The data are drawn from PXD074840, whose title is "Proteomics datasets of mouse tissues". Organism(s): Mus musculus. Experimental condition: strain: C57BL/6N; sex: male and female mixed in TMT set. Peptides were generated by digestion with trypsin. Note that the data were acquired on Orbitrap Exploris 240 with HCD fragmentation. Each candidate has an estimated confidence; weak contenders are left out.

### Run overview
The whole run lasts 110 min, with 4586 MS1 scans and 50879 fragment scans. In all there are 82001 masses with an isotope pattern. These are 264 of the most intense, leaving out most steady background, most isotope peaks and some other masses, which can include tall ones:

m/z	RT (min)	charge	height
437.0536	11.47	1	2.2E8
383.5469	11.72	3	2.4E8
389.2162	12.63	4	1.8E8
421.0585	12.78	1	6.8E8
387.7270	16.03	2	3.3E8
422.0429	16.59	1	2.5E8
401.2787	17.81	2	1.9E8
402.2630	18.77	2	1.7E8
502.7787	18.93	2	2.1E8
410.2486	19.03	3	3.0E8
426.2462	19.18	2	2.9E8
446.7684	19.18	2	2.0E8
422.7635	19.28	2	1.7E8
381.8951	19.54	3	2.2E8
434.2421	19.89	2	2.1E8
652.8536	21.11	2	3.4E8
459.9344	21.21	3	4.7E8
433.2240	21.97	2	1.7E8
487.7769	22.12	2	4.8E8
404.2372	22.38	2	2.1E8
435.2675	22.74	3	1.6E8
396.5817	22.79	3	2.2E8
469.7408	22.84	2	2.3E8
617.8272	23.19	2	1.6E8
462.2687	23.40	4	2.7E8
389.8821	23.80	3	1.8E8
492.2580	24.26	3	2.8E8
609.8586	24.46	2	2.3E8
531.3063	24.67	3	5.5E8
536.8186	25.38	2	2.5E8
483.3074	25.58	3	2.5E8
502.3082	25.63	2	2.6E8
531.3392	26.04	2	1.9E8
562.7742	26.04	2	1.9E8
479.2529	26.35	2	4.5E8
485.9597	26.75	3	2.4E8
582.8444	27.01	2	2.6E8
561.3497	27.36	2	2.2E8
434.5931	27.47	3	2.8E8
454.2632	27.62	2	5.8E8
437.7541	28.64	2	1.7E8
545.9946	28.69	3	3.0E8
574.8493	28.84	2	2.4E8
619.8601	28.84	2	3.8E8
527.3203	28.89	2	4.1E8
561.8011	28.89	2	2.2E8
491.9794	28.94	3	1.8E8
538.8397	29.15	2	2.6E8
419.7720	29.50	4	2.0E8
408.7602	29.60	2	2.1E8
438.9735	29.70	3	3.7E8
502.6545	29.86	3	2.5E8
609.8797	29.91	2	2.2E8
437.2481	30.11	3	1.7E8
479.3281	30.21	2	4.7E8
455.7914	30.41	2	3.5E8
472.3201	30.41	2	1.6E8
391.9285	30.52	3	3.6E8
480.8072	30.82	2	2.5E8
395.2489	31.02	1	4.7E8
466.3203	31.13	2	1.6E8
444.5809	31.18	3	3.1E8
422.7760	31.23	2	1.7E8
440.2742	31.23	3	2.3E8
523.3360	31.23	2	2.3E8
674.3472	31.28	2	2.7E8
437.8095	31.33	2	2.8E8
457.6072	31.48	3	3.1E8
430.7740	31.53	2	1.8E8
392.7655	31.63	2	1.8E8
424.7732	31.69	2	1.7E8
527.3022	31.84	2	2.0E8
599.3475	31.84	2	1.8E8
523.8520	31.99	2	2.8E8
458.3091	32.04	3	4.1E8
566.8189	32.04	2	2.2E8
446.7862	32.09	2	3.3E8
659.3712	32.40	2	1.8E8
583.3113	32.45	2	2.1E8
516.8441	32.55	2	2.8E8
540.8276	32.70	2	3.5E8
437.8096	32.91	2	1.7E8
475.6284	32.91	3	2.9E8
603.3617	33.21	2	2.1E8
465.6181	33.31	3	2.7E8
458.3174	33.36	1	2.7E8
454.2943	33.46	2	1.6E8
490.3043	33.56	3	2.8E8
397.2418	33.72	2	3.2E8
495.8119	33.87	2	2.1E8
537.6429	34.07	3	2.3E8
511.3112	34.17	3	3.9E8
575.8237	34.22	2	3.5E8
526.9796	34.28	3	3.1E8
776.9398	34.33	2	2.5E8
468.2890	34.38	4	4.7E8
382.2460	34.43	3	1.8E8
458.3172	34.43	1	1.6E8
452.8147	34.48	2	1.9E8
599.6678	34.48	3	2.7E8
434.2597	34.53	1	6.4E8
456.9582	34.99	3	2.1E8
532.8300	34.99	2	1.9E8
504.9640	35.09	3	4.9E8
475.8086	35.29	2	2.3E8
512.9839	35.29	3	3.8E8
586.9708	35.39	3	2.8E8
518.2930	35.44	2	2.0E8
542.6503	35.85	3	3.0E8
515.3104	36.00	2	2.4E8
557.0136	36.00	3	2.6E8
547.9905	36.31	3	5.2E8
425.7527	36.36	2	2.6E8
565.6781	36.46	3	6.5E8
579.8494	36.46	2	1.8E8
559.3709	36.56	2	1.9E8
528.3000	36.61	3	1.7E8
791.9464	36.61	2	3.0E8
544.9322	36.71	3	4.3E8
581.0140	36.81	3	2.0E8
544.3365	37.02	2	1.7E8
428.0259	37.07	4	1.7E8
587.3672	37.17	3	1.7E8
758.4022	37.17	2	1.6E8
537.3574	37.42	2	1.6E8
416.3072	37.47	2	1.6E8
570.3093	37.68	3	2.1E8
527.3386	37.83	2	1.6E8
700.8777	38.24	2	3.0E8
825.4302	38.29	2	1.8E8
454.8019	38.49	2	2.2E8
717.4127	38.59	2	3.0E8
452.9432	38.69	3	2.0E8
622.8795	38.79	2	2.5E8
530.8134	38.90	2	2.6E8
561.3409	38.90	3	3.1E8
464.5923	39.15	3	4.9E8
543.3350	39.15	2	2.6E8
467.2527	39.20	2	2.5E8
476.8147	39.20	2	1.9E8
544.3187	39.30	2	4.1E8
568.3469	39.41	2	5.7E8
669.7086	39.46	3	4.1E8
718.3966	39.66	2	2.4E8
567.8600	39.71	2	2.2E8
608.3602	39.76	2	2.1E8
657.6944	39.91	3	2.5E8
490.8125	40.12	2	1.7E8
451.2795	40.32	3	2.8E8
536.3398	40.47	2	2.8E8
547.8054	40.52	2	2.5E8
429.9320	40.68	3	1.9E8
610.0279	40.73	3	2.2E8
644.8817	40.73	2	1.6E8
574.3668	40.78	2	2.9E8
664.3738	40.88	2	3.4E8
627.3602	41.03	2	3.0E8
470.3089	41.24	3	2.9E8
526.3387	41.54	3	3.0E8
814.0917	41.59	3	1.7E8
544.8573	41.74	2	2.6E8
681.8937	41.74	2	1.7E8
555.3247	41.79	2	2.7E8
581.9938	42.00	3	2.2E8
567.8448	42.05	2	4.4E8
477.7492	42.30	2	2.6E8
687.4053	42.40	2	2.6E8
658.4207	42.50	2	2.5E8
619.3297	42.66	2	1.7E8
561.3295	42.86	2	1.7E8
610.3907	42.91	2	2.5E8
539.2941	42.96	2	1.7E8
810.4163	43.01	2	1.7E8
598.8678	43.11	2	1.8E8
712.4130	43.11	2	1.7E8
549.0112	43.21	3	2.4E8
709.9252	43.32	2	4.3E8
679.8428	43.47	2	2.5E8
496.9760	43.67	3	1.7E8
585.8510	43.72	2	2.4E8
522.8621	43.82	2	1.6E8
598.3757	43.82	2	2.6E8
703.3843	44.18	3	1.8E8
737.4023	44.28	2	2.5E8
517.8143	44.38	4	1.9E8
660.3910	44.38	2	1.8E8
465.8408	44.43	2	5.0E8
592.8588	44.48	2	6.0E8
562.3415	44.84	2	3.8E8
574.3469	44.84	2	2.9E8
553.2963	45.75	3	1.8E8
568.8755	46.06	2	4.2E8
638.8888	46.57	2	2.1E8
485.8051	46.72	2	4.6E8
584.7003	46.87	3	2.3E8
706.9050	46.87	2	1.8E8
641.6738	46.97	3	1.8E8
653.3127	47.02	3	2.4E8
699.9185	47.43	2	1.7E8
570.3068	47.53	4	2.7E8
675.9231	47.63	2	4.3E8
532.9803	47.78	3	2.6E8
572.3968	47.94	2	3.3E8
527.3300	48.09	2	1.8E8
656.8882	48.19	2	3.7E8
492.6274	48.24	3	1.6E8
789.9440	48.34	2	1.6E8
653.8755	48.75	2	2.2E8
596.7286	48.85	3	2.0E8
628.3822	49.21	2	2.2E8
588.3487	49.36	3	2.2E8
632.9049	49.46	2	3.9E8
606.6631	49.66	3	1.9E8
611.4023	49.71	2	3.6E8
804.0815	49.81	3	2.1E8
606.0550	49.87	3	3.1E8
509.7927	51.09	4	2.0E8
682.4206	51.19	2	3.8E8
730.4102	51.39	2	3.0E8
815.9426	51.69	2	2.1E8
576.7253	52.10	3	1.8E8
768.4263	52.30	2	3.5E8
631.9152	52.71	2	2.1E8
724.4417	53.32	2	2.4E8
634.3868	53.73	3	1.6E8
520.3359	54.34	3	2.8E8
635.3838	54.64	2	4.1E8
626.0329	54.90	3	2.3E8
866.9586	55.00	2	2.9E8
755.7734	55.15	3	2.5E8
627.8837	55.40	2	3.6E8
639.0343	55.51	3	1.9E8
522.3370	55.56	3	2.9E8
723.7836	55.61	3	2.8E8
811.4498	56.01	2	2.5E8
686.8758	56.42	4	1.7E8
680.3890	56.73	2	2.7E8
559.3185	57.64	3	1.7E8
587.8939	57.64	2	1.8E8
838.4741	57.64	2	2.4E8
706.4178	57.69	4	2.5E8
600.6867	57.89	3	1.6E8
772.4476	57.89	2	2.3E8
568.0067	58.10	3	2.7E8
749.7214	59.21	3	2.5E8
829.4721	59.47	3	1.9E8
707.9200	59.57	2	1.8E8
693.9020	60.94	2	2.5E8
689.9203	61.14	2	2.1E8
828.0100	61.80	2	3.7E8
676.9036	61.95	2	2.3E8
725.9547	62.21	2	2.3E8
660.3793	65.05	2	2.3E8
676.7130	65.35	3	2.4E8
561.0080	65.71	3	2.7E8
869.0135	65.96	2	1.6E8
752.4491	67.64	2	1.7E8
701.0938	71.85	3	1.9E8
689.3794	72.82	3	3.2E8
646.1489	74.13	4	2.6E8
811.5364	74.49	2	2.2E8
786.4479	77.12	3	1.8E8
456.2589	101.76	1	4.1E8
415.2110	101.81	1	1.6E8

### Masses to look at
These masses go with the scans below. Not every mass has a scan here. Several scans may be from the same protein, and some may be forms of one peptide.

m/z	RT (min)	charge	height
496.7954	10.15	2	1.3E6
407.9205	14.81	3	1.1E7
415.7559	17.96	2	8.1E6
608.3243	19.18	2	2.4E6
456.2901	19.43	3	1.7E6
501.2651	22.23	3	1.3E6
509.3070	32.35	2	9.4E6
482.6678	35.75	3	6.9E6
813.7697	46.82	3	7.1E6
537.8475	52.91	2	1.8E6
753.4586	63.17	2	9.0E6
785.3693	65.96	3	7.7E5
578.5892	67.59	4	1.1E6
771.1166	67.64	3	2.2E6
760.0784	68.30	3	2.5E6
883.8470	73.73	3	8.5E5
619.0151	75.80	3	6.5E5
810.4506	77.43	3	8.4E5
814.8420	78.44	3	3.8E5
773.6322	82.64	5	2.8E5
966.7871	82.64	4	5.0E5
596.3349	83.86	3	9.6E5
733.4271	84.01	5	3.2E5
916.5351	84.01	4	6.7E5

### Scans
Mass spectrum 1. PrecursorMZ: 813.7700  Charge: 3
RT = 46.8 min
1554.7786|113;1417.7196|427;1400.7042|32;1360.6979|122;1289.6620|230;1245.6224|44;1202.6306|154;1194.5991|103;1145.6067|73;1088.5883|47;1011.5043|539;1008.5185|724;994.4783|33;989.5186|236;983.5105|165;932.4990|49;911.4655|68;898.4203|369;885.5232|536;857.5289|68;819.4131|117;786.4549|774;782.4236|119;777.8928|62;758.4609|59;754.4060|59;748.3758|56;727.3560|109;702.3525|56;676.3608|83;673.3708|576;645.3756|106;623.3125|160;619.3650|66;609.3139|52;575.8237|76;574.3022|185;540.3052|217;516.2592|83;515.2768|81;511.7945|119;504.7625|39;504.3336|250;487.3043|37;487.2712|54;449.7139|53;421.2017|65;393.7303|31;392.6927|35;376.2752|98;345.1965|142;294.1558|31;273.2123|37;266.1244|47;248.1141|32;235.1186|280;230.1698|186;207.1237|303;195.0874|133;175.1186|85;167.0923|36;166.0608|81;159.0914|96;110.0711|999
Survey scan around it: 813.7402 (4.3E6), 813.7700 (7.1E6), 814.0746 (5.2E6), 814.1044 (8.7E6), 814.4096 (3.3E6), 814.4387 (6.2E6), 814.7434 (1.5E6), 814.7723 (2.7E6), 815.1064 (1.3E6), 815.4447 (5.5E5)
Ranked matches:
1. [TMT6plex]-AGESVLVHGASGGVGLATC[Carbamidomethyl]QIAR - 0.99
Protein: Quinone oxidoreductase (Cryz, P47199)
Peak assignments:
110.0711: immonium H
167.0923: HG-CO internal
175.1186: y1
195.0874: HG internal
230.1698: intact tag
266.1244: HGA internal
273.2123: a1
294.1558: VHG internal
487.2712: b3
511.7945: b8^2
540.3052: b9^2
574.3022: b4
575.8237: b10^2
645.3756: a5
673.3708: b5
676.3608: b13^2
748.3758: y6
754.4060: b15^2
758.4609: a6
777.8928: y16^2
786.4549: b6
819.4131: y7
857.5289: a7
885.5232: b7
932.4990: y8
989.5186: y9
1088.5883: y10
1145.6067: y11
1202.6306: y12
1289.6620: y13
1360.6979: y14
1400.7042: y15-NH3
1417.7196: y15
1554.7786: y16

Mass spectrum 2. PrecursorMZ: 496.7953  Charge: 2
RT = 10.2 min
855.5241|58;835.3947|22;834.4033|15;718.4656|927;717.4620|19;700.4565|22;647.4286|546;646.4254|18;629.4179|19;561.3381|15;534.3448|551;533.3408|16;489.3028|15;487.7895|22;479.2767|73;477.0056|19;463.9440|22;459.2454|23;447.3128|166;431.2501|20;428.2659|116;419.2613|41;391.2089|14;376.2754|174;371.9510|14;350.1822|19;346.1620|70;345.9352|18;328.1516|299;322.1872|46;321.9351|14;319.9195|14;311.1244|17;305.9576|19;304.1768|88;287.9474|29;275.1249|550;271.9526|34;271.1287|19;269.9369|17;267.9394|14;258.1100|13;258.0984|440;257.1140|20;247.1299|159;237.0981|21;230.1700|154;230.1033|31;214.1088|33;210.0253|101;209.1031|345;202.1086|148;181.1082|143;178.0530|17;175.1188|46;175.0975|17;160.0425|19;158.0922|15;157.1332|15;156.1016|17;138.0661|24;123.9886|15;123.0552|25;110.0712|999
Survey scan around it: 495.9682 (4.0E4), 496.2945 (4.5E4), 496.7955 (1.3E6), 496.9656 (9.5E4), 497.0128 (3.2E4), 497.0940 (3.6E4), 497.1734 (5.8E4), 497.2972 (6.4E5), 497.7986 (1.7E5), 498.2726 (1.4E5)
Ranked matches:
1. HHAISAK[TMT6plex] - 0.99
Protein: Calnexin (Canx, P35564)
Peak assignments:
110.0712: immonium H
181.1082: HA-CO internal
209.1031: HA internal
230.1700: intact tag
247.1299: a2
257.1140: b2-H2O
275.1249: b2
322.1872: HAI internal
328.1516: b3-H2O
346.1620: b3
376.2754: y1
419.2613: y6-H2O^2
428.2659: y6^2
431.2501: a4
447.3128: y2
459.2454: b4
487.7895: precursor-H2O^2
534.3448: y3
629.4179: y4-H2O
647.4286: y4
700.4565: y5-H2O
718.4656: y5
855.5241: y6

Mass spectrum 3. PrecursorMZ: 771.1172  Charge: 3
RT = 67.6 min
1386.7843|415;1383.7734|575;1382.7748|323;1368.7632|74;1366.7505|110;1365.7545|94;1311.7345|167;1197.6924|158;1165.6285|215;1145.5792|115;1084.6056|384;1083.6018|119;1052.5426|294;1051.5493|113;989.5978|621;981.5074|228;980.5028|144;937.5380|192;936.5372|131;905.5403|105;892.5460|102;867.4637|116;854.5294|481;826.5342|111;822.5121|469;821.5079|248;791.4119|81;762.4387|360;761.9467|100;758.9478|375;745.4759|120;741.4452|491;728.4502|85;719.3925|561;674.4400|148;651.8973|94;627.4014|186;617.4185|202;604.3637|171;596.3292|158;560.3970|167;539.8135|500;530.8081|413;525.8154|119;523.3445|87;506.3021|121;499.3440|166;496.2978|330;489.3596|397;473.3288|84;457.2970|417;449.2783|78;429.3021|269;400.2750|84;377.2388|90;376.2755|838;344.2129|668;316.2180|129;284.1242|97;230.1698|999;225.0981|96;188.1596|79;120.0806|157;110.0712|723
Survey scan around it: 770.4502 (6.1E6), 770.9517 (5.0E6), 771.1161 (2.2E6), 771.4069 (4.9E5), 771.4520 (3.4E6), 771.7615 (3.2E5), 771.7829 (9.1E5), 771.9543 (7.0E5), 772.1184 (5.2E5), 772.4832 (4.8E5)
Ranked matches:
1. [TMT6plex]-GIVQNLHSMLPFQQLK[TMT6plex] - 0.99
Protein: Sedoheptulokinase (Shpk, Q9D5J6)
Peak assignments:
110.0712: immonium H
120.0806: immonium F
230.1698: intact tag
376.2755: y1
400.2750: b2
489.3596: y2
496.2978: b7^2
499.3440: b3
530.8081: b8-H2O^2
539.8135: b8^2
596.3292: b9-H2O^2
617.4185: y3
627.4014: b4
728.4502: y4-NH3
741.4452: b5
745.4759: y4
826.5342: a6
854.5294: b6
892.5460: y5
989.5978: y6

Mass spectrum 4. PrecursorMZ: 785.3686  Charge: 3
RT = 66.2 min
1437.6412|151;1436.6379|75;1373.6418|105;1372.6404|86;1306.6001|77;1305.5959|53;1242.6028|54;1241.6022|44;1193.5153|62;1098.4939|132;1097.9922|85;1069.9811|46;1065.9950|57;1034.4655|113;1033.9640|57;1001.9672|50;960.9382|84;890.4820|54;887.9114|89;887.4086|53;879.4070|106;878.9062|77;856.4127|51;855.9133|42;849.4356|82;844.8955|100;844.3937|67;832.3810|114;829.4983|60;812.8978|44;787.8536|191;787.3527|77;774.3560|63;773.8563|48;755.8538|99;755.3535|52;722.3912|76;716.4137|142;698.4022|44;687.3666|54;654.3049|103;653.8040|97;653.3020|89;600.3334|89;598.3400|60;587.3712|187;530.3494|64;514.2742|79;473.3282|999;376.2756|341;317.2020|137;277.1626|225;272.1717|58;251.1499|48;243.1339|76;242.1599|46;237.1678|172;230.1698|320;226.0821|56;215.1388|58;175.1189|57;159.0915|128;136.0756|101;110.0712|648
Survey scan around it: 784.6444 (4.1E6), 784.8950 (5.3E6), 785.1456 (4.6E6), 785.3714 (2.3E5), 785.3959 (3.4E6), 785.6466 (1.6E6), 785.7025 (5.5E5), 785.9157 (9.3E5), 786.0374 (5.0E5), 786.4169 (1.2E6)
Ranked matches:
1. [TMT6plex]-AGQGC[Carbamidomethyl]EWMEGGPAFVFEPR - 0.60
Protein: Sedoheptulokinase (Shpk, Q9D5J6), if the peptide is right
Peak assignments:
159.0915: immonium W
175.1189: y1
230.1698: intact tag
272.1717: y2
832.3810: b6
Looks chimeric with: [TMT6plex]-SPWSM[Oxidation]DENLMHISYEAGILENPK[TMT6plex] (4+), giving y1 376.2756, y2 473.3282, y3 587.3712, b3 600.3334, b4 687.3666, y4 716.4137, y5 829.4983, b9 1305.5959, b10 1436.6379

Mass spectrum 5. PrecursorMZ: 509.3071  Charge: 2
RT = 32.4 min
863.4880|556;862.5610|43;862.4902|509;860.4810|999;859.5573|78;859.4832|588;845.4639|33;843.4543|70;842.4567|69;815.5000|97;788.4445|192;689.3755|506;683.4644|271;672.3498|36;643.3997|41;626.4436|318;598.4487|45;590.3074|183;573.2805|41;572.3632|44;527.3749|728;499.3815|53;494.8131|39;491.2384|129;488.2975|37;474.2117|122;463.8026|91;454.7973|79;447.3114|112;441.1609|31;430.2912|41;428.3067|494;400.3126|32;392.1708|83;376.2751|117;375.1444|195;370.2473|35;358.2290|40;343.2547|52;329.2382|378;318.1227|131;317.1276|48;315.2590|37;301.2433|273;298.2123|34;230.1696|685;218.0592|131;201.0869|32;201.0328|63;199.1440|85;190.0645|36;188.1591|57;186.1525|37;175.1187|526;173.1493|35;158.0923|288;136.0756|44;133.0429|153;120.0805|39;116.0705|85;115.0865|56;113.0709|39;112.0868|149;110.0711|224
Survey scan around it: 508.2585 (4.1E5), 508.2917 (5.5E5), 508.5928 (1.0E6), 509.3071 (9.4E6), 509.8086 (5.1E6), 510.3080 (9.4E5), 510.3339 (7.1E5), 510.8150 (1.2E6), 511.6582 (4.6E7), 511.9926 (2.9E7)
Ranked matches:
1. [TMT6plex]-VVVVGC[Carbamidomethyl]R - 0.99
Protein: Quinone oxidoreductase (Cryz, P47199)
Peak assignments:
112.0868: immonium R-NH3
133.0429: immonium C(cam)
158.0923: y1-NH3
175.1187: y1
190.0645: GC[Carbamidomethyl]-CO internal
199.1440: VV internal
218.0592: GC[Carbamidomethyl] internal
230.1696: intact tag
298.2123: VVV internal
301.2433: a1
317.1276: VGC[Carbamidomethyl] internal
318.1227: y2-NH3
329.2382: b1
375.1444: y3-NH3
392.1708: y3
400.3126: a2
428.3067: b2
474.2117: y4-NH3
491.2384: y4
499.3815: a3
527.3749: b3
573.2805: y5-NH3
590.3074: y5
598.4487: a4
626.4436: b4
672.3498: y6-NH3
683.4644: b5
689.3755: y6

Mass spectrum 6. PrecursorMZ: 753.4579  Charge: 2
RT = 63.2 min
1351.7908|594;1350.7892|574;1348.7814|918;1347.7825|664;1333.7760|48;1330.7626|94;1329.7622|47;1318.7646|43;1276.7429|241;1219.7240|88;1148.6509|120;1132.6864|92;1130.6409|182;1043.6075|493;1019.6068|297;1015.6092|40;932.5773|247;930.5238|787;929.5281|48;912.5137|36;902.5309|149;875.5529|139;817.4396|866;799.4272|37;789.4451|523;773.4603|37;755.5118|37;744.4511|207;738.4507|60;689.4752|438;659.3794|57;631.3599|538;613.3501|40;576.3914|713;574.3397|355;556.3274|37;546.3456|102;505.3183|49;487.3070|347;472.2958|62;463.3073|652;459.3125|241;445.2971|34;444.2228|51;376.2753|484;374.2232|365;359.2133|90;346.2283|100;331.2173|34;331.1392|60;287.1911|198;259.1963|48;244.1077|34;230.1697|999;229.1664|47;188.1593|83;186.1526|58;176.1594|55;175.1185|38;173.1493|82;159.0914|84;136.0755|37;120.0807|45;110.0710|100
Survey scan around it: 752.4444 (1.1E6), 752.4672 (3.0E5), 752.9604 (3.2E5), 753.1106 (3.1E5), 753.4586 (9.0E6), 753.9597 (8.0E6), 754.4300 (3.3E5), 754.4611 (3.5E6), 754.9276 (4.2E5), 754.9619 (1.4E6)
Ranked matches:
1. [TMT6plex]-GSLSGWILSK[TMT6plex] - 0.99
Protein: Calnexin (Canx, P35564)
Peak assignments:
159.0914: immonium W
230.1697: intact tag
244.1077: GW internal
259.1963: a1
287.1911: b1
331.1392: SGW internal
346.2283: a2
374.2232: b2
376.2753: y1
444.2228: LSGW internal
445.2971: y2-H2O
459.3125: a3
463.3073: y2
487.3070: b3
546.3456: a4
556.3274: b4-H2O
574.3397: b4
576.3914: y3
613.3501: b5-H2O
631.3599: b5
689.4752: y4
744.4511: precursor-H2O^2
789.4451: a6
799.4272: b6-H2O
817.4396: b6
875.5529: y5
902.5309: a7
912.5137: b7-H2O
930.5238: b7
932.5773: y6
1015.6092: a8
1019.6068: y7
1043.6075: b8
1130.6409: b9
1132.6864: y8
1219.7240: y9

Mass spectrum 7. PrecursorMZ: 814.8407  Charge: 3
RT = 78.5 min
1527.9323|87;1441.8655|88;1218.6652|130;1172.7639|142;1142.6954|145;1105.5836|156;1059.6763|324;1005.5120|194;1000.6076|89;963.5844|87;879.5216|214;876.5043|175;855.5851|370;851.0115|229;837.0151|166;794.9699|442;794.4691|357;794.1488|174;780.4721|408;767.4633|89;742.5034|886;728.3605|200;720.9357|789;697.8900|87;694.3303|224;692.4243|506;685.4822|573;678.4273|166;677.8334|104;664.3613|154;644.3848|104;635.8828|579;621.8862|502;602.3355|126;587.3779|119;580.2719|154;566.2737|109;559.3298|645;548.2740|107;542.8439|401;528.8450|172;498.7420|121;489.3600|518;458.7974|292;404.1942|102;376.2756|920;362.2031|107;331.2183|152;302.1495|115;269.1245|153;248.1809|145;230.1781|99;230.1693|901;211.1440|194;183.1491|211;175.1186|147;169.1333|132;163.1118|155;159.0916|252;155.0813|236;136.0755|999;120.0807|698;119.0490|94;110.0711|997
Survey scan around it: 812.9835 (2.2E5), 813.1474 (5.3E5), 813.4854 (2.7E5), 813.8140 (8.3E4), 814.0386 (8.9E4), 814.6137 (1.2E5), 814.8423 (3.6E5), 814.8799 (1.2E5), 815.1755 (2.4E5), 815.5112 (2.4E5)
Ranked matches:
1. [TMT6plex]-TIDK[TMT6plex]PAWLGFLGPVIK[TMT6plex] - 0.99
Protein: Ceruloplasmin (Cp, Q61147)
Peak assignments:
120.0807: immonium F
155.0813: GP internal
159.0916: immonium W
230.1693: intact tag
331.2183: b1
376.2756: y1
458.7974: b4^2
489.3600: y2
542.8439: b6^2
559.3298: b3
635.8828: b7^2
685.4822: y4
692.4243: b8^2
720.9357: b9^2
742.5034: y5
794.4691: b10^2
794.9699: b10^2 M+1
851.0115: b11^2
855.5851: y6
879.5216: b12^2
1059.6763: y8
1172.7639: y9

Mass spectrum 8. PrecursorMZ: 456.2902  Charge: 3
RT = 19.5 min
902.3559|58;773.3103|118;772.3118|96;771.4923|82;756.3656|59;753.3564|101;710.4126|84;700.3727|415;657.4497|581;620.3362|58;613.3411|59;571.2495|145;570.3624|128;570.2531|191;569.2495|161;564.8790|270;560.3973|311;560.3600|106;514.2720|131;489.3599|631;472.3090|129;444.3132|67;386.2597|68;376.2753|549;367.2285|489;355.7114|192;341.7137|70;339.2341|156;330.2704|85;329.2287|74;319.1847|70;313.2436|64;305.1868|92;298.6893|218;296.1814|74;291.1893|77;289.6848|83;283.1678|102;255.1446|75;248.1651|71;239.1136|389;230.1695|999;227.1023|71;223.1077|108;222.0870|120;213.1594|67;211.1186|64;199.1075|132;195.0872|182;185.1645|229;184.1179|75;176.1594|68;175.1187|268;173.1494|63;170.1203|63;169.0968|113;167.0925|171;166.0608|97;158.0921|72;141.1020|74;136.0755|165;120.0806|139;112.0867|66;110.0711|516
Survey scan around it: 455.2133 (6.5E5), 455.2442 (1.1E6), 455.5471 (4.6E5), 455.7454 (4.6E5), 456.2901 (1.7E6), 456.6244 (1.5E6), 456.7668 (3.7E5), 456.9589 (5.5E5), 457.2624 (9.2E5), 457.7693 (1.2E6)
Ranked matches:
1. THK[TMT6plex]NPALK[TMT6plex] - 0.99
Protein: Adenylyl cyclase-associated protein 1 (Cap1, P40124)
Peak assignments:
110.0711: immonium H
211.1186: a2
230.1695: intact tag
239.1136: b2
289.6848: b3-H2O^2
298.6893: b3^2
329.2287: y4^2
355.7114: b4^2
376.2753: y1
489.3599: y2
560.3973: y3
564.8790: y6^2
657.4497: y4
710.4126: b4
771.4923: y5

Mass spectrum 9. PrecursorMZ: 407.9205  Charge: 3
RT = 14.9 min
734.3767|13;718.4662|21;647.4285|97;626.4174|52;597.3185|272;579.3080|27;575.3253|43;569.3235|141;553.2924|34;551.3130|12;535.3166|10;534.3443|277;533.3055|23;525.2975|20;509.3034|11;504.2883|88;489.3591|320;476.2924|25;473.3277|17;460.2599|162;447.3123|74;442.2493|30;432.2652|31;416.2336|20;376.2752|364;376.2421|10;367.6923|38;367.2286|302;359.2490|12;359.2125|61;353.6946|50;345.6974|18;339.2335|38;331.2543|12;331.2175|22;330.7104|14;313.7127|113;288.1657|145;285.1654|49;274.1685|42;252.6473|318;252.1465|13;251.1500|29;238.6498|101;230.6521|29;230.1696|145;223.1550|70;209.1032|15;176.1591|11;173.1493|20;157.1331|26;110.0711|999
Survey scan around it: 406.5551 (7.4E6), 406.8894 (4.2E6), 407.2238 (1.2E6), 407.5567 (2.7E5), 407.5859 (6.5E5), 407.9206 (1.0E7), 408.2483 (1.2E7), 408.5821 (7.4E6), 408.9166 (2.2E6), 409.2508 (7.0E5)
Relative to scan 2, the neutral mass is about 229.16 Da heavier. Shared peaks include that scan's y1, y2, y3, y4 and y5. Moved by the same mass: scan 2's b2 to 504.2883, b3 to 575.3253.
Ranked matches:
1. [TMT6plex]-HHAISAK[TMT6plex] - 0.99
Protein: Calnexin (Canx, P35564)
Peak assignments:
110.0711: immonium H
209.1032: HA internal
230.1696: intact tag
252.6473: b2^2
288.1657: b3^2
339.2335: a1
359.2490: y1-NH3
367.2286: b1
376.2752: y1
447.3123: y2
476.2924: a2
504.2883: b2
534.3443: y3
575.3253: b3
647.4285: y4
718.4662: y5

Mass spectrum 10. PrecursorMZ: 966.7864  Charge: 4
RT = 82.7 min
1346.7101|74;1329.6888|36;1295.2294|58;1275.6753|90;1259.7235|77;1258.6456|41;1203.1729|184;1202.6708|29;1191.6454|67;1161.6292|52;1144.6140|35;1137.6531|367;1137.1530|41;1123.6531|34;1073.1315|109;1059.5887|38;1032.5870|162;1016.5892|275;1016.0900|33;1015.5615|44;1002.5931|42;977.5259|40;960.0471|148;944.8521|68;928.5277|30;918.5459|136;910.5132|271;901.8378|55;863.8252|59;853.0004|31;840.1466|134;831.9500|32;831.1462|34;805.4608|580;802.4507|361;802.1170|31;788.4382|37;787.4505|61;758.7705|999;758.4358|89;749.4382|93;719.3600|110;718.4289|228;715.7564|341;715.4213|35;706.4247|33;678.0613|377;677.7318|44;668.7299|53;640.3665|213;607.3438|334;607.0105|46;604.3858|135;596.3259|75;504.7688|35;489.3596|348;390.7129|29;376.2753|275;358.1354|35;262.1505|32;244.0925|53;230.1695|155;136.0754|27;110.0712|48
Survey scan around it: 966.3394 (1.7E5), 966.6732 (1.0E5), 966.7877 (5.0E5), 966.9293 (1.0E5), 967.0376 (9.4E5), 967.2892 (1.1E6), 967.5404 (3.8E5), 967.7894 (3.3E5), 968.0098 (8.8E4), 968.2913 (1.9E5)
Ranked matches:
1. [TMT6plex]-MSVGDK[TMT6plex]DK[TMT6plex]GVDVIIEMLANENLSNDLK[TMT6plex] - 0.99
Protein: Quinone oxidoreductase (Cryz, P47199)
Peak assignments:
230.1695: intact tag
244.0925: NE internal
358.1354: NEN internal
376.2753: y1
489.3596: y2
596.3259: b7^2
604.3858: y3
607.3438: b11^3
640.3665: b12^3
678.0613: b13^3
715.7564: b14^3
718.4289: y4
719.3600: b5
758.7705: b15^3
787.4505: y5-H2O
788.4382: y5-NH3
802.4507: b16^3
805.4608: y5
840.1466: b17^3
853.0004: b10^2
863.8252: b18^3
901.8378: b19^3
910.5132: b11^2
918.5459: y6
944.8521: b20^3
960.0471: b12^2
1015.5615: y7-NH3
1016.5892: b13^2
1032.5870: y7
1059.5887: b6-NH3
1073.1315: b14^2
1137.6531: b15^2
1144.6140: y8-NH3
1161.6292: y8
1191.6454: b7
1203.1729: b16^2
1258.6456: y9-NH3
1259.7235: b17^2
1275.6753: y9
1295.2294: b18^2
1329.6888: y10-NH3
1346.7101: y10

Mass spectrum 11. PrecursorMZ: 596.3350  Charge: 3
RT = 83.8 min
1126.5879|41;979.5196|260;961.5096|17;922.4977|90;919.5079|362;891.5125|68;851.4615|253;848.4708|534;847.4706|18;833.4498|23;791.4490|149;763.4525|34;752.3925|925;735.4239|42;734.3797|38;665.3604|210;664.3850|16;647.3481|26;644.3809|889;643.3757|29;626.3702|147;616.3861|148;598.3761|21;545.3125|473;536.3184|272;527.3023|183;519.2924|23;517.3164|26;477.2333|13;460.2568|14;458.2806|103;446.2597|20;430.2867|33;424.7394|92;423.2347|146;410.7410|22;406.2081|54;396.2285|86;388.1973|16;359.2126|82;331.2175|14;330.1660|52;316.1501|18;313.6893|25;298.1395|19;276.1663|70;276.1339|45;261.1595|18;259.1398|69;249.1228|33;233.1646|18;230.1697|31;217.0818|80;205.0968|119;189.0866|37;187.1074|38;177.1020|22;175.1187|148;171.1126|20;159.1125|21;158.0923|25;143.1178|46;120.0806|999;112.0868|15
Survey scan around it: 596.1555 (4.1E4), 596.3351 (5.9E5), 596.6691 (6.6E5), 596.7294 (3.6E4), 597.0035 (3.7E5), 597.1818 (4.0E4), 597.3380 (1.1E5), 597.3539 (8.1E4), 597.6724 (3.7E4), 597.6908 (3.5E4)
Ranked matches: no peptide assigned

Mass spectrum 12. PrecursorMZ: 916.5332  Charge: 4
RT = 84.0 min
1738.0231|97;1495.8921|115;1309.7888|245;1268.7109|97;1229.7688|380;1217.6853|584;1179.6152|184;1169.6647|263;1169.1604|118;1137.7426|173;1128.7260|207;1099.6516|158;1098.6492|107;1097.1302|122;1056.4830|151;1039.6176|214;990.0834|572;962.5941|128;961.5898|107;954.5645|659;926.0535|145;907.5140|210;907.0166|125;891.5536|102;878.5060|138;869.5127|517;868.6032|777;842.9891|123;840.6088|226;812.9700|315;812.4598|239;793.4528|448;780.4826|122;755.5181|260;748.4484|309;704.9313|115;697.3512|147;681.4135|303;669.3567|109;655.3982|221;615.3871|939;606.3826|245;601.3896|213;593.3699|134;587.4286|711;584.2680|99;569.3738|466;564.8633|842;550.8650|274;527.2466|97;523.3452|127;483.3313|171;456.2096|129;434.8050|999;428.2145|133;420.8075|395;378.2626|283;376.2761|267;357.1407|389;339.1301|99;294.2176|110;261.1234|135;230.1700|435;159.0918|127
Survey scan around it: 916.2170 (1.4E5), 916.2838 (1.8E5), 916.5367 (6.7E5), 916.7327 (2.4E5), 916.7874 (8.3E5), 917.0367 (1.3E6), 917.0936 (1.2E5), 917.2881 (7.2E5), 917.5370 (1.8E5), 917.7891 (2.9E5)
Ranked matches:
1. [TMT6plex]-K[TMT6plex]PALPYTPGSDVAGIIESVGDK[TMT6plex]VSAFK[TMT6plex] - 0.99
Protein: Quinone oxidoreductase (Cryz, P47199)
Peak assignments:
230.1700: intact tag
261.1234: PY internal
294.2176: b1^2
357.1407: PGSD internal
376.2761: y1
378.2626: b3^2
434.8050: b4^2
456.2096: PGSDV internal
483.3313: b5^2
523.3452: y2
527.2466: PGSDVA internal
564.8633: b6^2
569.3738: y6^2
587.4286: b1
606.3826: b7-H2O^2
615.3871: b7^2
655.3982: y8^2
681.4135: y4
704.9313: y9^2
748.4484: y10^2
755.5181: b3
780.4826: y5
793.4528: b11^2
812.9700: y11^2
840.6088: a4
842.9891: b12^2
868.6032: b4
869.5127: y12^2
878.5060: b13^2
907.0166: b14^2
907.5140: b14^2 M+1
926.0535: y13^2
954.5645: y14^2
990.0834: y15^2
1039.6176: y16^2
1097.1302: y17^2
1128.7260: b6
1137.7426: y6
1169.1604: y19^2
1169.6647: y19^2 M+1
1217.6853: y20^2
1229.7688: b7
1309.7888: y8
1495.8921: y10
1738.0231: y12

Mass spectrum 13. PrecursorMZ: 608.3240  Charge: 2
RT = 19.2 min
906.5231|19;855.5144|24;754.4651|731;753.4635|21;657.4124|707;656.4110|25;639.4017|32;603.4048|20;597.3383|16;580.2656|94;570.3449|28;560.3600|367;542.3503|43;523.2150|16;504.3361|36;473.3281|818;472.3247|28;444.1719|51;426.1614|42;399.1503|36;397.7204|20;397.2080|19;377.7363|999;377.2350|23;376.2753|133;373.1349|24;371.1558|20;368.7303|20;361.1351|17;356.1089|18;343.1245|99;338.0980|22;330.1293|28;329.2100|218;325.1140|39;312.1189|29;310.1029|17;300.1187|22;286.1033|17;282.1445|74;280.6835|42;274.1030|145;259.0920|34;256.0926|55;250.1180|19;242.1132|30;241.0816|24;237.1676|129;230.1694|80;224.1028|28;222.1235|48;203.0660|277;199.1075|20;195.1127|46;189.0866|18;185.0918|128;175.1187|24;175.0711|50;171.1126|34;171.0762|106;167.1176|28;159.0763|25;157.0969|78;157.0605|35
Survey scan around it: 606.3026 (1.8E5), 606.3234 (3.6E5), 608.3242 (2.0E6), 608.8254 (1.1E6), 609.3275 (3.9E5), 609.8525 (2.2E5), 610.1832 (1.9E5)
Ranked matches:
1. SDASTPPSPK[TMT6plex] - 0.99
Protein: Calnexin (Canx, P35564)
Peak assignments:
157.0969: PS-CO internal
159.0763: AS internal
167.1176: PP-CO internal
171.0762: ST-H2O internal
171.1126: TP-CO internal
175.0711: a2
185.0918: PS internal
189.0866: ST internal
195.1127: PP internal
199.1075: TP internal
203.0660: b2
230.1694: intact tag
256.0926: b3-H2O
274.1030: b3
282.1445: PPS internal
343.1245: b4-H2O
361.1351: b4
368.7303: y5-H2O^2
376.2753: y1
377.7363: y5^2
444.1719: b5-H2O
473.3281: y2
542.3503: y3-H2O
560.3600: y3
639.4017: y4-H2O
657.4124: y4
754.4651: y5
855.5144: y6

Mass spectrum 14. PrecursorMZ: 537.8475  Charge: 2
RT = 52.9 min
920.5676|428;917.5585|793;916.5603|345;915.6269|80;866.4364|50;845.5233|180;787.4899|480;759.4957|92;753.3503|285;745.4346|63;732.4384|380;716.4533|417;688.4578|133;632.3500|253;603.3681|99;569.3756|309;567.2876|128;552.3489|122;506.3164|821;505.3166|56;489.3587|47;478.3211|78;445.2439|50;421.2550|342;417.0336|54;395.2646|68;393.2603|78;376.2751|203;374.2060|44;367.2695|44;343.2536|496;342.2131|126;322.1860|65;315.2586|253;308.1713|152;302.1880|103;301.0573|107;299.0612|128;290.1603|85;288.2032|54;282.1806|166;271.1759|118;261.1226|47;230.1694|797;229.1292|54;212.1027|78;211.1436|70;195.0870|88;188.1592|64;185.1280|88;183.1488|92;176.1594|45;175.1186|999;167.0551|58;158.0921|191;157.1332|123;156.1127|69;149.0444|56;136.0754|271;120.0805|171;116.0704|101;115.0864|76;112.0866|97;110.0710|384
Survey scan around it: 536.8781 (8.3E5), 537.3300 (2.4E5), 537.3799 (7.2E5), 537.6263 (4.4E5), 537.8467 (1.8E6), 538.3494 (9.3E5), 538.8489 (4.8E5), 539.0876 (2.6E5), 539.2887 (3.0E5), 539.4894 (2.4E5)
Ranked matches:
1. [TMT6plex]-LYPIAIR - 0.95
Protein: Cytochrome P450 3A25 (Cyp3a25, O09158) (or a close relative)
Peak assignments:
112.0866: immonium R-NH3
136.0754: immonium Y
157.1332: IA-CO internal
158.0921: y1-NH3
175.1186: y1
183.1488: PI-CO internal
185.1280: IA internal
211.1436: PI internal
230.1694: intact tag
261.1226: YP internal
271.1759: y2-NH3
282.1806: PIA internal
288.2032: y2
315.2586: a1
342.2131: y3-NH3
343.2536: b1
374.2060: YPI internal
395.2646: PIAI internal
445.2439: YPIA internal
478.3211: a2
506.3164: b2
552.3489: y5-NH3
569.3756: y5
603.3681: b3
688.4578: a4
716.4533: b4
732.4384: y6
759.4957: a5
787.4899: b5

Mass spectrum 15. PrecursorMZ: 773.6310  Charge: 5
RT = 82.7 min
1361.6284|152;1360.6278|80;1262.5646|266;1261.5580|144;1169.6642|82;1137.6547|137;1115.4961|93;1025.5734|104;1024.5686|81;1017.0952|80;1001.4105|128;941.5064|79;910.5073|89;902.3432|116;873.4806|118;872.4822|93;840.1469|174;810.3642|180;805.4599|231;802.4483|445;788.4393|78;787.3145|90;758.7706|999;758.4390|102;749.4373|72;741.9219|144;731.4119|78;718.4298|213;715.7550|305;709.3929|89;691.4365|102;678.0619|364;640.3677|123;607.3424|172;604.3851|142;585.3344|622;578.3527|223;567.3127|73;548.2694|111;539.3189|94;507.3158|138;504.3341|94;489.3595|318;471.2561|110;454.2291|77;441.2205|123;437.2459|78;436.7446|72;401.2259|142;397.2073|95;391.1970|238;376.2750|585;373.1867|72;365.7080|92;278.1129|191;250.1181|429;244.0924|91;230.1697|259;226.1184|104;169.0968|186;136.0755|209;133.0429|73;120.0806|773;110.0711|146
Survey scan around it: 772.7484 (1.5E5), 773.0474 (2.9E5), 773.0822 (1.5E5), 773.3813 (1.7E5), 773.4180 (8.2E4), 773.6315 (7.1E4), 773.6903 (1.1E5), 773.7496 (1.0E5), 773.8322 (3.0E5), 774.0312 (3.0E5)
Same neutral mass as scan 10, in a different charge state and at about the same time. Shared peaks include that scan's b15^3, b16^3, b17^3, y1, y2, y3, y4 and y5.
Ranked matches:
1. [TMT6plex]-MSVGDK[TMT6plex]DK[TMT6plex]GVDVIIEMLANENLSNDLK[TMT6plex] - 0.90
Protein: Quinone oxidoreductase (Cryz, P47199)
Peak assignments:
230.1697: intact tag
376.2750: y1
489.3595: y2
604.3851: y3
607.3424: b11^3
640.3677: b12^3
678.0619: b13^3
715.7550: b14^3
718.4298: y4
758.7706: b15^3
788.4393: y5-NH3
802.4483: b16^3
805.4599: y5
840.1469: b17^3
910.5073: b11^2
1137.6547: b15^2
Looks chimeric with: [TMT6plex]-AFPANAAC[Carbamidomethyl]FLGFEIAMK[TMT6plex] (3+), giving y2 507.3158, y3 578.3527, y4 691.4365, b7 872.4822, y7 1024.5686

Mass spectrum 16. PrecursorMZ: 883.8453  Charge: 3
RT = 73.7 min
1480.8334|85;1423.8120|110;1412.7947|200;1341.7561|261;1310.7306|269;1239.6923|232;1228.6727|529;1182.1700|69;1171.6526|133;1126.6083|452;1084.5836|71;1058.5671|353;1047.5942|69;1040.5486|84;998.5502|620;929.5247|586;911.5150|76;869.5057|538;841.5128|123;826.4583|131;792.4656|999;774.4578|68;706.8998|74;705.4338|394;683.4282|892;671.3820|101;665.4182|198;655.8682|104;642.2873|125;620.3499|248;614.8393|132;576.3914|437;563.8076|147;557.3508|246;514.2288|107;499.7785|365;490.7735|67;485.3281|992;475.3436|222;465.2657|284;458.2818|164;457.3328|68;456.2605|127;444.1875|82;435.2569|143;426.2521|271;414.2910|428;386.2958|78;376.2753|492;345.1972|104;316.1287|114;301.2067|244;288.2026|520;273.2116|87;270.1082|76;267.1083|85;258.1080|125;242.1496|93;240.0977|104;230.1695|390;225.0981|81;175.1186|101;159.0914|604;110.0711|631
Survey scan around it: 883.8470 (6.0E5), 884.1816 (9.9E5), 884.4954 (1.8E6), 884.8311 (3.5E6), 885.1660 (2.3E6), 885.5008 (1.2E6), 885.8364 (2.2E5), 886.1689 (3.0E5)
Ranked matches:
1. [TMT6plex]-DIVPGDIVEIAVGDK[TMT6plex]VPADIR - 0.90
Protein: Sarcoplasmic/endoplasmic reticulum calcium ATPase 2 (Atp2a2, O55143)
Peak assignments:
175.1186: y1
230.1695: intact tag
288.2026: y2
345.1972: b1
456.2605: y4-H2O
458.2818: b2
557.3508: b3
826.4583: b6

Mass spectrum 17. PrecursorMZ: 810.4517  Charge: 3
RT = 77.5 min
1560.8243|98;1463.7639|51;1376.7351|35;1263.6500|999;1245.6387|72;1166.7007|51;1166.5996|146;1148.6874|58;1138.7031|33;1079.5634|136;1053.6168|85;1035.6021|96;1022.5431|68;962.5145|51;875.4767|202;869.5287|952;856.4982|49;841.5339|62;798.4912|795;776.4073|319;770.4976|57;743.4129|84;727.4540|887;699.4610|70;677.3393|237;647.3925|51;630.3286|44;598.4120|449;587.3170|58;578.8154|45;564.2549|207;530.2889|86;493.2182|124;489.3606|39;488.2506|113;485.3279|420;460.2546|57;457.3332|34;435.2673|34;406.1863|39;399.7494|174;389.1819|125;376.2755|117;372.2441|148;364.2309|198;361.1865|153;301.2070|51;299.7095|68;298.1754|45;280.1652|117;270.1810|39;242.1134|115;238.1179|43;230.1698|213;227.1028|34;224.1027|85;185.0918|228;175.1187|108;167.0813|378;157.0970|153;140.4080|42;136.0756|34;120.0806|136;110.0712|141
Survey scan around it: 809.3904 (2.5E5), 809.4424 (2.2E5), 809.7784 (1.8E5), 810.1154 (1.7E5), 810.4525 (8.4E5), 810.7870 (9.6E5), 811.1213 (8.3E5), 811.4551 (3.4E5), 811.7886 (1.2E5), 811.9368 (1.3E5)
Ranked matches:
1. [TMT6plex]-AALLEAAPSLPSGFVVLASC[Carbamidomethyl]AR - 0.99
Protein: Sedoheptulokinase (Shpk, Q9D5J6)
Peak assignments:
120.0806: immonium F
157.0970: PS-CO internal
167.0813: PS-H2O internal
175.1187: y1
185.0918: PS internal
224.1027: PSG-H2O internal
230.1698: intact tag
242.1134: PSG internal
280.1652: PSL-H2O internal
298.1754: PSL internal
301.2070: b1
372.2441: b2
389.1819: PSGF internal
406.1863: y3
457.3332: a3
485.3279: b3
488.2506: PSGFV internal
493.2182: y4
564.2549: y5
587.3170: PSGFVV internal
598.4120: b4
677.3393: y6
699.4610: a5
727.4540: b5
770.4976: a6
776.4073: y7
798.4912: b6
841.5339: a7
869.5287: b7
875.4767: y8
1022.5431: y9
1035.6021: b9-H2O
1053.6168: b9
1079.5634: y10
1138.7031: a10
1148.6874: b10-H2O
1166.5996: y11
1166.7007: b10
1245.6387: y12-H2O
1263.6500: y12
1376.7351: y13
1463.7639: y14
1560.8243: y15

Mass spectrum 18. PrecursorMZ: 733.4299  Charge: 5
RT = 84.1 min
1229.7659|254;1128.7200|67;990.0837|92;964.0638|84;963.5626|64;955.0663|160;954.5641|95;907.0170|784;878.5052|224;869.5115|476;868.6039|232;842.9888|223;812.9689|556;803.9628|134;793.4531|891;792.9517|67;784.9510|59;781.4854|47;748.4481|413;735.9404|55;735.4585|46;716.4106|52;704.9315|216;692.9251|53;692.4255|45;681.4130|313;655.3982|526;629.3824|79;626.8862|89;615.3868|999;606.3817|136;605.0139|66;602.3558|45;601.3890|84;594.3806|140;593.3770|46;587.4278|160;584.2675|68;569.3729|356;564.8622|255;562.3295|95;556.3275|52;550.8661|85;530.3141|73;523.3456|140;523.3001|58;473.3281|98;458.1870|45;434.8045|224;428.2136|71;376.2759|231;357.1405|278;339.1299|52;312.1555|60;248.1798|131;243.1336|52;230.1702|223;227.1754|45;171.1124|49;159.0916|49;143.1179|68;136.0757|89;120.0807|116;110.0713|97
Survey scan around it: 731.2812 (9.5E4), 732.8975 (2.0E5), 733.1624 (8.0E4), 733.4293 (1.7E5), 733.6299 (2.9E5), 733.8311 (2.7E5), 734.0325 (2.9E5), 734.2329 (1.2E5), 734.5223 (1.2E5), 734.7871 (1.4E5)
The same neutral mass as scan 12, at another charge and at about the same time. Recurring here: scan 12's y6^2, y8^2, y9^2, y10^2, y11^2, y12^2, y14^2 and y15^2.
Ranked matches:
1. [TMT6plex]-K[TMT6plex]PALPYTPGSDVAGIIESVGDK[TMT6plex]VSAFK[TMT6plex] - 0.99
Protein: Quinone oxidoreductase (Cryz, P47199)
Peak assignments:
120.0807: immonium F
136.0757: immonium Y
143.1179: VA-CO internal
171.1124: VA internal
227.1754: II internal
230.1702: intact tag
243.1336: IE internal
357.1405: PGSD internal
376.2759: y1
434.8045: b4^2
523.3456: y2
530.3141: GDK[TMT6plex] internal
564.8622: b6^2
569.3729: y6^2
587.4278: b1
594.3806: y3
606.3817: b7-H2O^2
615.3868: b7^2
626.8862: y7^2
629.3824: VGDK[TMT6plex] internal
655.3982: y8^2
681.4130: y4
692.4255: b9^2
692.9251: b9^2 M+1
704.9315: y9^2
735.9404: b10^2
748.4481: y10^2
793.4531: b11^2
803.9628: y11-H2O^2
812.9689: y11^2
842.9888: b12^2
868.6039: b4
869.5115: y12^2
878.5052: b13^2
907.0170: b14^2
954.5641: y14^2
955.0663: y14^2 M+1
963.5626: b15^2
964.0638: b15^2 M+1
990.0837: y15^2
1128.7200: b6
1229.7659: b7

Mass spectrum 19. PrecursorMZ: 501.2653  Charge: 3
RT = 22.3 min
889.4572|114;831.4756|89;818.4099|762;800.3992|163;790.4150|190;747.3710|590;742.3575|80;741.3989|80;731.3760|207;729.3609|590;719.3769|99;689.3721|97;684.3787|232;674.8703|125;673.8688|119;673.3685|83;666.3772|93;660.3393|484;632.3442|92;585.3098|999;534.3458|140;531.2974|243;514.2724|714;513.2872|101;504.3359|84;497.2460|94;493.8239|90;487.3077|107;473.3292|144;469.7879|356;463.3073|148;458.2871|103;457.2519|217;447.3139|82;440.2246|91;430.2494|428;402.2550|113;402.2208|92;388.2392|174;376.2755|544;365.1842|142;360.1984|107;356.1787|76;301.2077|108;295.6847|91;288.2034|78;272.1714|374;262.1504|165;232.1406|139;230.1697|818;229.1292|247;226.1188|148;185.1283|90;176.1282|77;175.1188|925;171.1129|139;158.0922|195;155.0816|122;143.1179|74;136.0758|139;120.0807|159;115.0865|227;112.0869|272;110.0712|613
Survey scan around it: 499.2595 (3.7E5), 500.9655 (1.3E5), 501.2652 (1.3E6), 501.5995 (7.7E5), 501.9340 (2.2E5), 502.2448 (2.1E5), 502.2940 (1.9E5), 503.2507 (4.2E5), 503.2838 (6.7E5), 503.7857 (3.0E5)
Ranked matches:
1. [TMT6plex]-AETESAVAGPQGR - 0.99
Protein: Sedoheptulokinase (Shpk, Q9D5J6)
Peak assignments:
112.0869: immonium R-NH3
143.1179: AV-CO internal
155.0816: GP internal
158.0922: y1-NH3
171.1129: AV internal
175.1188: y1
226.1188: PQ internal
229.1292: y4^2
230.1697: intact tag
232.1406: y2
301.2077: b1
360.1984: y3
402.2550: a2
430.2494: b2
440.2246: y4-NH3
457.2519: y4
497.2460: y5-NH3
513.2872: b3-H2O
514.2724: y5
531.2974: b3
585.3098: y6
632.3442: a4
660.3393: b4
684.3787: y7
719.3769: a5
729.3609: b5-H2O
747.3710: b5
790.4150: a6
800.3992: b6-H2O
818.4099: b6

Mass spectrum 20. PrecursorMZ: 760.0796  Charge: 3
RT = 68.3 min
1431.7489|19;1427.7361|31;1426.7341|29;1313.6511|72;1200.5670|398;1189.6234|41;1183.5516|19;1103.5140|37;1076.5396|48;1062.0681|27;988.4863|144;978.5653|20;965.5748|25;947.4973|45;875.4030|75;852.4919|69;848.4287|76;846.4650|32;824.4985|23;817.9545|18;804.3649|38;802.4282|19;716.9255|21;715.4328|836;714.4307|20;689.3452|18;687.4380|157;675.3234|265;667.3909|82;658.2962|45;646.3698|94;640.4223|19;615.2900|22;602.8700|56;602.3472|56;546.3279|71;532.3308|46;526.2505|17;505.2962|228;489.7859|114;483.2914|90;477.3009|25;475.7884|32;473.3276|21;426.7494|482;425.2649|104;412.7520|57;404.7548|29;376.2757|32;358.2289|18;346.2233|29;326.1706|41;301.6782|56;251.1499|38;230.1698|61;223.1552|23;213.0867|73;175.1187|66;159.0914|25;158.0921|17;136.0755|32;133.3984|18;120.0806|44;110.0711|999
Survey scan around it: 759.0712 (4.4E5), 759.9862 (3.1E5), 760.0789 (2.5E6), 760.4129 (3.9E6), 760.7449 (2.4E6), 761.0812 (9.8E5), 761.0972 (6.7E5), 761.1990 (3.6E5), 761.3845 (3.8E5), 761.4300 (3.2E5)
Ranked matches:
1. [TMT6plex]-AGFPIHLLPDIAEPGSMAGR - 0.99
Protein: Sedoheptulokinase (Shpk, Q9D5J6)
Peak assignments:
110.0711: immonium H
120.0806: immonium F
158.0921: y1-NH3
175.1187: y1
213.0867: PD internal
223.1552: IH-CO internal
230.1698: intact tag
251.1499: IH internal
326.1706: LPD internal
358.2289: b2
426.7494: b6^2
477.3009: a3
483.2914: b7^2
505.2962: b3
526.2505: PDIAE internal
602.3472: b4
658.2962: y7-NH3
675.3234: y7
687.4380: a5
715.4328: b5
804.3649: y8
824.4985: a6
852.4919: b6
875.4030: y9
965.5748: b7
988.4863: y10
1103.5140: y11
1200.5670: y12
1313.6511: y13
1426.7341: y14
1427.7361: y14 M+1
Looks chimeric with: [TMT6plex]-K[TMT6plex]FDEILEVSDGIMVAR (3+), giving y6 646.3698, y8 848.4287, y9 947.4973, b4 978.5653, y10 1076.5396, y11 1189.6234, y13 1431.7489

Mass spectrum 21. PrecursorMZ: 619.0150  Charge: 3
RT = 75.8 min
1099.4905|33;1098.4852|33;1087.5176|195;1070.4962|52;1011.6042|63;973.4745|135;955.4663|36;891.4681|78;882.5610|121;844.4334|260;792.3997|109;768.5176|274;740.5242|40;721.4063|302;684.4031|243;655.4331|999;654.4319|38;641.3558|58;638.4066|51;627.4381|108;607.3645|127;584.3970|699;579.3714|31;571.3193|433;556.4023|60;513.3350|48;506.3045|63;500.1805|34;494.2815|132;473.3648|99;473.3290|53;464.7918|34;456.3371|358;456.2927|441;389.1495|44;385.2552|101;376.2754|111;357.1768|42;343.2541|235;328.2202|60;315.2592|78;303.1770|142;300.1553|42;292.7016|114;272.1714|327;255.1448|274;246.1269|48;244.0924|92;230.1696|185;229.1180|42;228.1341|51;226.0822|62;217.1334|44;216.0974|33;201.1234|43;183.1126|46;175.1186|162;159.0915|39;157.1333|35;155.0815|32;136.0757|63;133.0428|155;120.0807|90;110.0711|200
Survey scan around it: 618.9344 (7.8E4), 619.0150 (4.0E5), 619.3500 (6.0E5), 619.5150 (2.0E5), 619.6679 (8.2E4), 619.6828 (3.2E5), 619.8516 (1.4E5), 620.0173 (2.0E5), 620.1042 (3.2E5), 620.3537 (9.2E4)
Ranked matches:
1. [TMT6plex]-IIQALNEC[Carbamidomethyl]LDALPR - 0.99
Protein: Sedoheptulokinase (Shpk, Q9D5J6)
Peak assignments:
133.0428: immonium C(cam)
175.1186: y1
201.1234: LD-CO internal
216.0974: NE-CO internal
226.0822: NE-H2O internal
228.1341: LN internal
229.1180: LD internal
230.1696: intact tag
244.0924: NE internal
255.1448: y2-NH3
272.1714: y2
300.1553: LDA internal
315.2592: a1
343.2541: b1
357.1768: LNE internal
385.2552: y3
389.1495: C[Carbamidomethyl]LD internal
456.2927: y4
456.3371: b2
556.4023: a3
571.3193: y5
584.3970: b3
627.4381: a4
638.4066: b4-NH3
655.4331: b4
684.4031: y6
740.5242: a5
768.5176: b5
844.4334: y7
882.5610: b6
955.4663: y8-H2O
973.4745: y8
1011.6042: b7
1070.4962: y9-NH3
1087.5176: y9

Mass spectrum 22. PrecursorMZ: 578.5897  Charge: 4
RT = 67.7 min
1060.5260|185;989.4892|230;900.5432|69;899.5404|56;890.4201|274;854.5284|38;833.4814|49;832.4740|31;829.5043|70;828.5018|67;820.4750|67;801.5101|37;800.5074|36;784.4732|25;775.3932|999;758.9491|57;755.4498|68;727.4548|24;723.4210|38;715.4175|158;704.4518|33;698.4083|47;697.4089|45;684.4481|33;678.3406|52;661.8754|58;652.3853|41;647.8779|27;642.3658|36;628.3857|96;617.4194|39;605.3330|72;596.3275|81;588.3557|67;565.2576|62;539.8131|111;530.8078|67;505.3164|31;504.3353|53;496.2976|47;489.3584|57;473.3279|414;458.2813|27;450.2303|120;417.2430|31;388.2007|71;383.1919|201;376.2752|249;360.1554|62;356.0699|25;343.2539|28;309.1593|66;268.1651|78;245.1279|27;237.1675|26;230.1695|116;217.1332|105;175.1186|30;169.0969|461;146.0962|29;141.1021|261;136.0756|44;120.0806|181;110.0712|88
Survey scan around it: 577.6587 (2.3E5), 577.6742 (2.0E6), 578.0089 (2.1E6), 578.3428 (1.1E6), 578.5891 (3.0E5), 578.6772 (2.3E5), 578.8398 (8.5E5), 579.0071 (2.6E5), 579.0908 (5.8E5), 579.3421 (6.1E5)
The same neutral mass as scan 3, in a different charge state and at about the same time. The peaks in common include that scan's b6, b7^2, b8^2, y1, y2 and y3.
Ranked matches:
1. [TMT6plex]-GIVQNLHSMLPFQQLK[TMT6plex] - 0.99
Protein: Sedoheptulokinase (Shpk, Q9D5J6)
Peak assignments:
110.0712: immonium H
120.0806: immonium F
230.1695: intact tag
376.2752: y1
489.3584: y2
496.2976: b7^2
530.8078: b8-H2O^2
539.8131: b8^2
596.3275: b9-H2O^2
605.3330: b9^2
617.4194: y3
661.8754: b10^2
854.5284: b6
Looks chimeric with: [TMT6plex]-LGLDSLAPFDPK[TMT6plex] (3+), giving y2 473.3279, y3 588.3557, b4 628.3857, b5 715.4175, b6 828.5018, y5 832.4740, b7 899.5404

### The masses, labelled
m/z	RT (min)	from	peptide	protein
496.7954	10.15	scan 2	HHAISAK[TMT6plex]	Canx
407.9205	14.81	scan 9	[TMT6plex]-HHAISAK[TMT6plex]	Canx
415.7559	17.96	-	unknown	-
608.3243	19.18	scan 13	SDASTPPSPK[TMT6plex]	Canx
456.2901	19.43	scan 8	THK[TMT6plex]NPALK[TMT6plex]	Cap1
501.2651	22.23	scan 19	[TMT6plex]-AETESAVAGPQGR	Shpk
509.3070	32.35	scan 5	[TMT6plex]-VVVVGC[Carbamidomethyl]R	Cryz
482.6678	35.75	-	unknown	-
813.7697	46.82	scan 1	[TMT6plex]-AGESVLVHGASGGVGLATC[Carbamidomethyl]QIAR	Cryz
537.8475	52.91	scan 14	[TMT6plex]-LYPIAIR	Cyp3a25 (or a close relative)
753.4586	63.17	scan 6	[TMT6plex]-GSLSGWILSK[TMT6plex]	Canx
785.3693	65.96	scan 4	[TMT6plex]-AGQGC[Carbamidomethyl]EWMEGGPAFVFEPR (uncertain)	Shpk, if the peptide is right
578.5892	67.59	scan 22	[TMT6plex]-GIVQNLHSMLPFQQLK[TMT6plex]	Shpk
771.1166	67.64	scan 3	[TMT6plex]-GIVQNLHSMLPFQQLK[TMT6plex]	Shpk
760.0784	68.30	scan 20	[TMT6plex]-AGFPIHLLPDIAEPGSMAGR	Shpk
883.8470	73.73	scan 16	[TMT6plex]-DIVPGDIVEIAVGDK[TMT6plex]VPADIR	Atp2a2
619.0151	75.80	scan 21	[TMT6plex]-IIQALNEC[Carbamidomethyl]LDALPR	Shpk
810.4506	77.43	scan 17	[TMT6plex]-AALLEAAPSLPSGFVVLASC[Carbamidomethyl]AR	Shpk
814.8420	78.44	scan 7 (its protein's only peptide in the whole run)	[TMT6plex]-TIDK[TMT6plex]PAWLGFLGPVIK[TMT6plex]	Cp (rests on one peptide)
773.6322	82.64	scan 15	[TMT6plex]-MSVGDK[TMT6plex]DK[TMT6plex]GVDVIIEMLANENLSNDLK[TMT6plex]	Cryz
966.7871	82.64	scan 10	[TMT6plex]-MSVGDK[TMT6plex]DK[TMT6plex]GVDVIIEMLANENLSNDLK[TMT6plex]	Cryz
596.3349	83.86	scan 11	unknown	-
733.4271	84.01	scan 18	[TMT6plex]-K[TMT6plex]PALPYTPGSDVAGIIESVGDK[TMT6plex]VSAFK[TMT6plex]	Cryz
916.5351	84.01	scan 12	[TMT6plex]-K[TMT6plex]PALPYTPGSDVAGIIESVGDK[TMT6plex]VSAFK[TMT6plex]	Cryz

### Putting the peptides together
- Scans 1, 5, 10, 12, 15 and 18: 4 peptides of Quinone oxidoreductase (Cryz, P47199). These scans cover residues 62-88, 148-170, 211-237 and 245-251 of its 331 residues.
- Scans 2, 6, 9 and 13: 3 peptides of Calnexin (Canx, P35564). These scans cover residues 49-58, 79-88 and 129-135 of its 591 residues.
- Scans 3, 17, 19, 20, 21 and 22: 5 peptides of Sedoheptulokinase (Shpk, Q9D5J6). These scans cover residues 19-40, 44-56, 63-76, 218-237 and 403-418 of its 476 residues. Scan 4 may belong here too.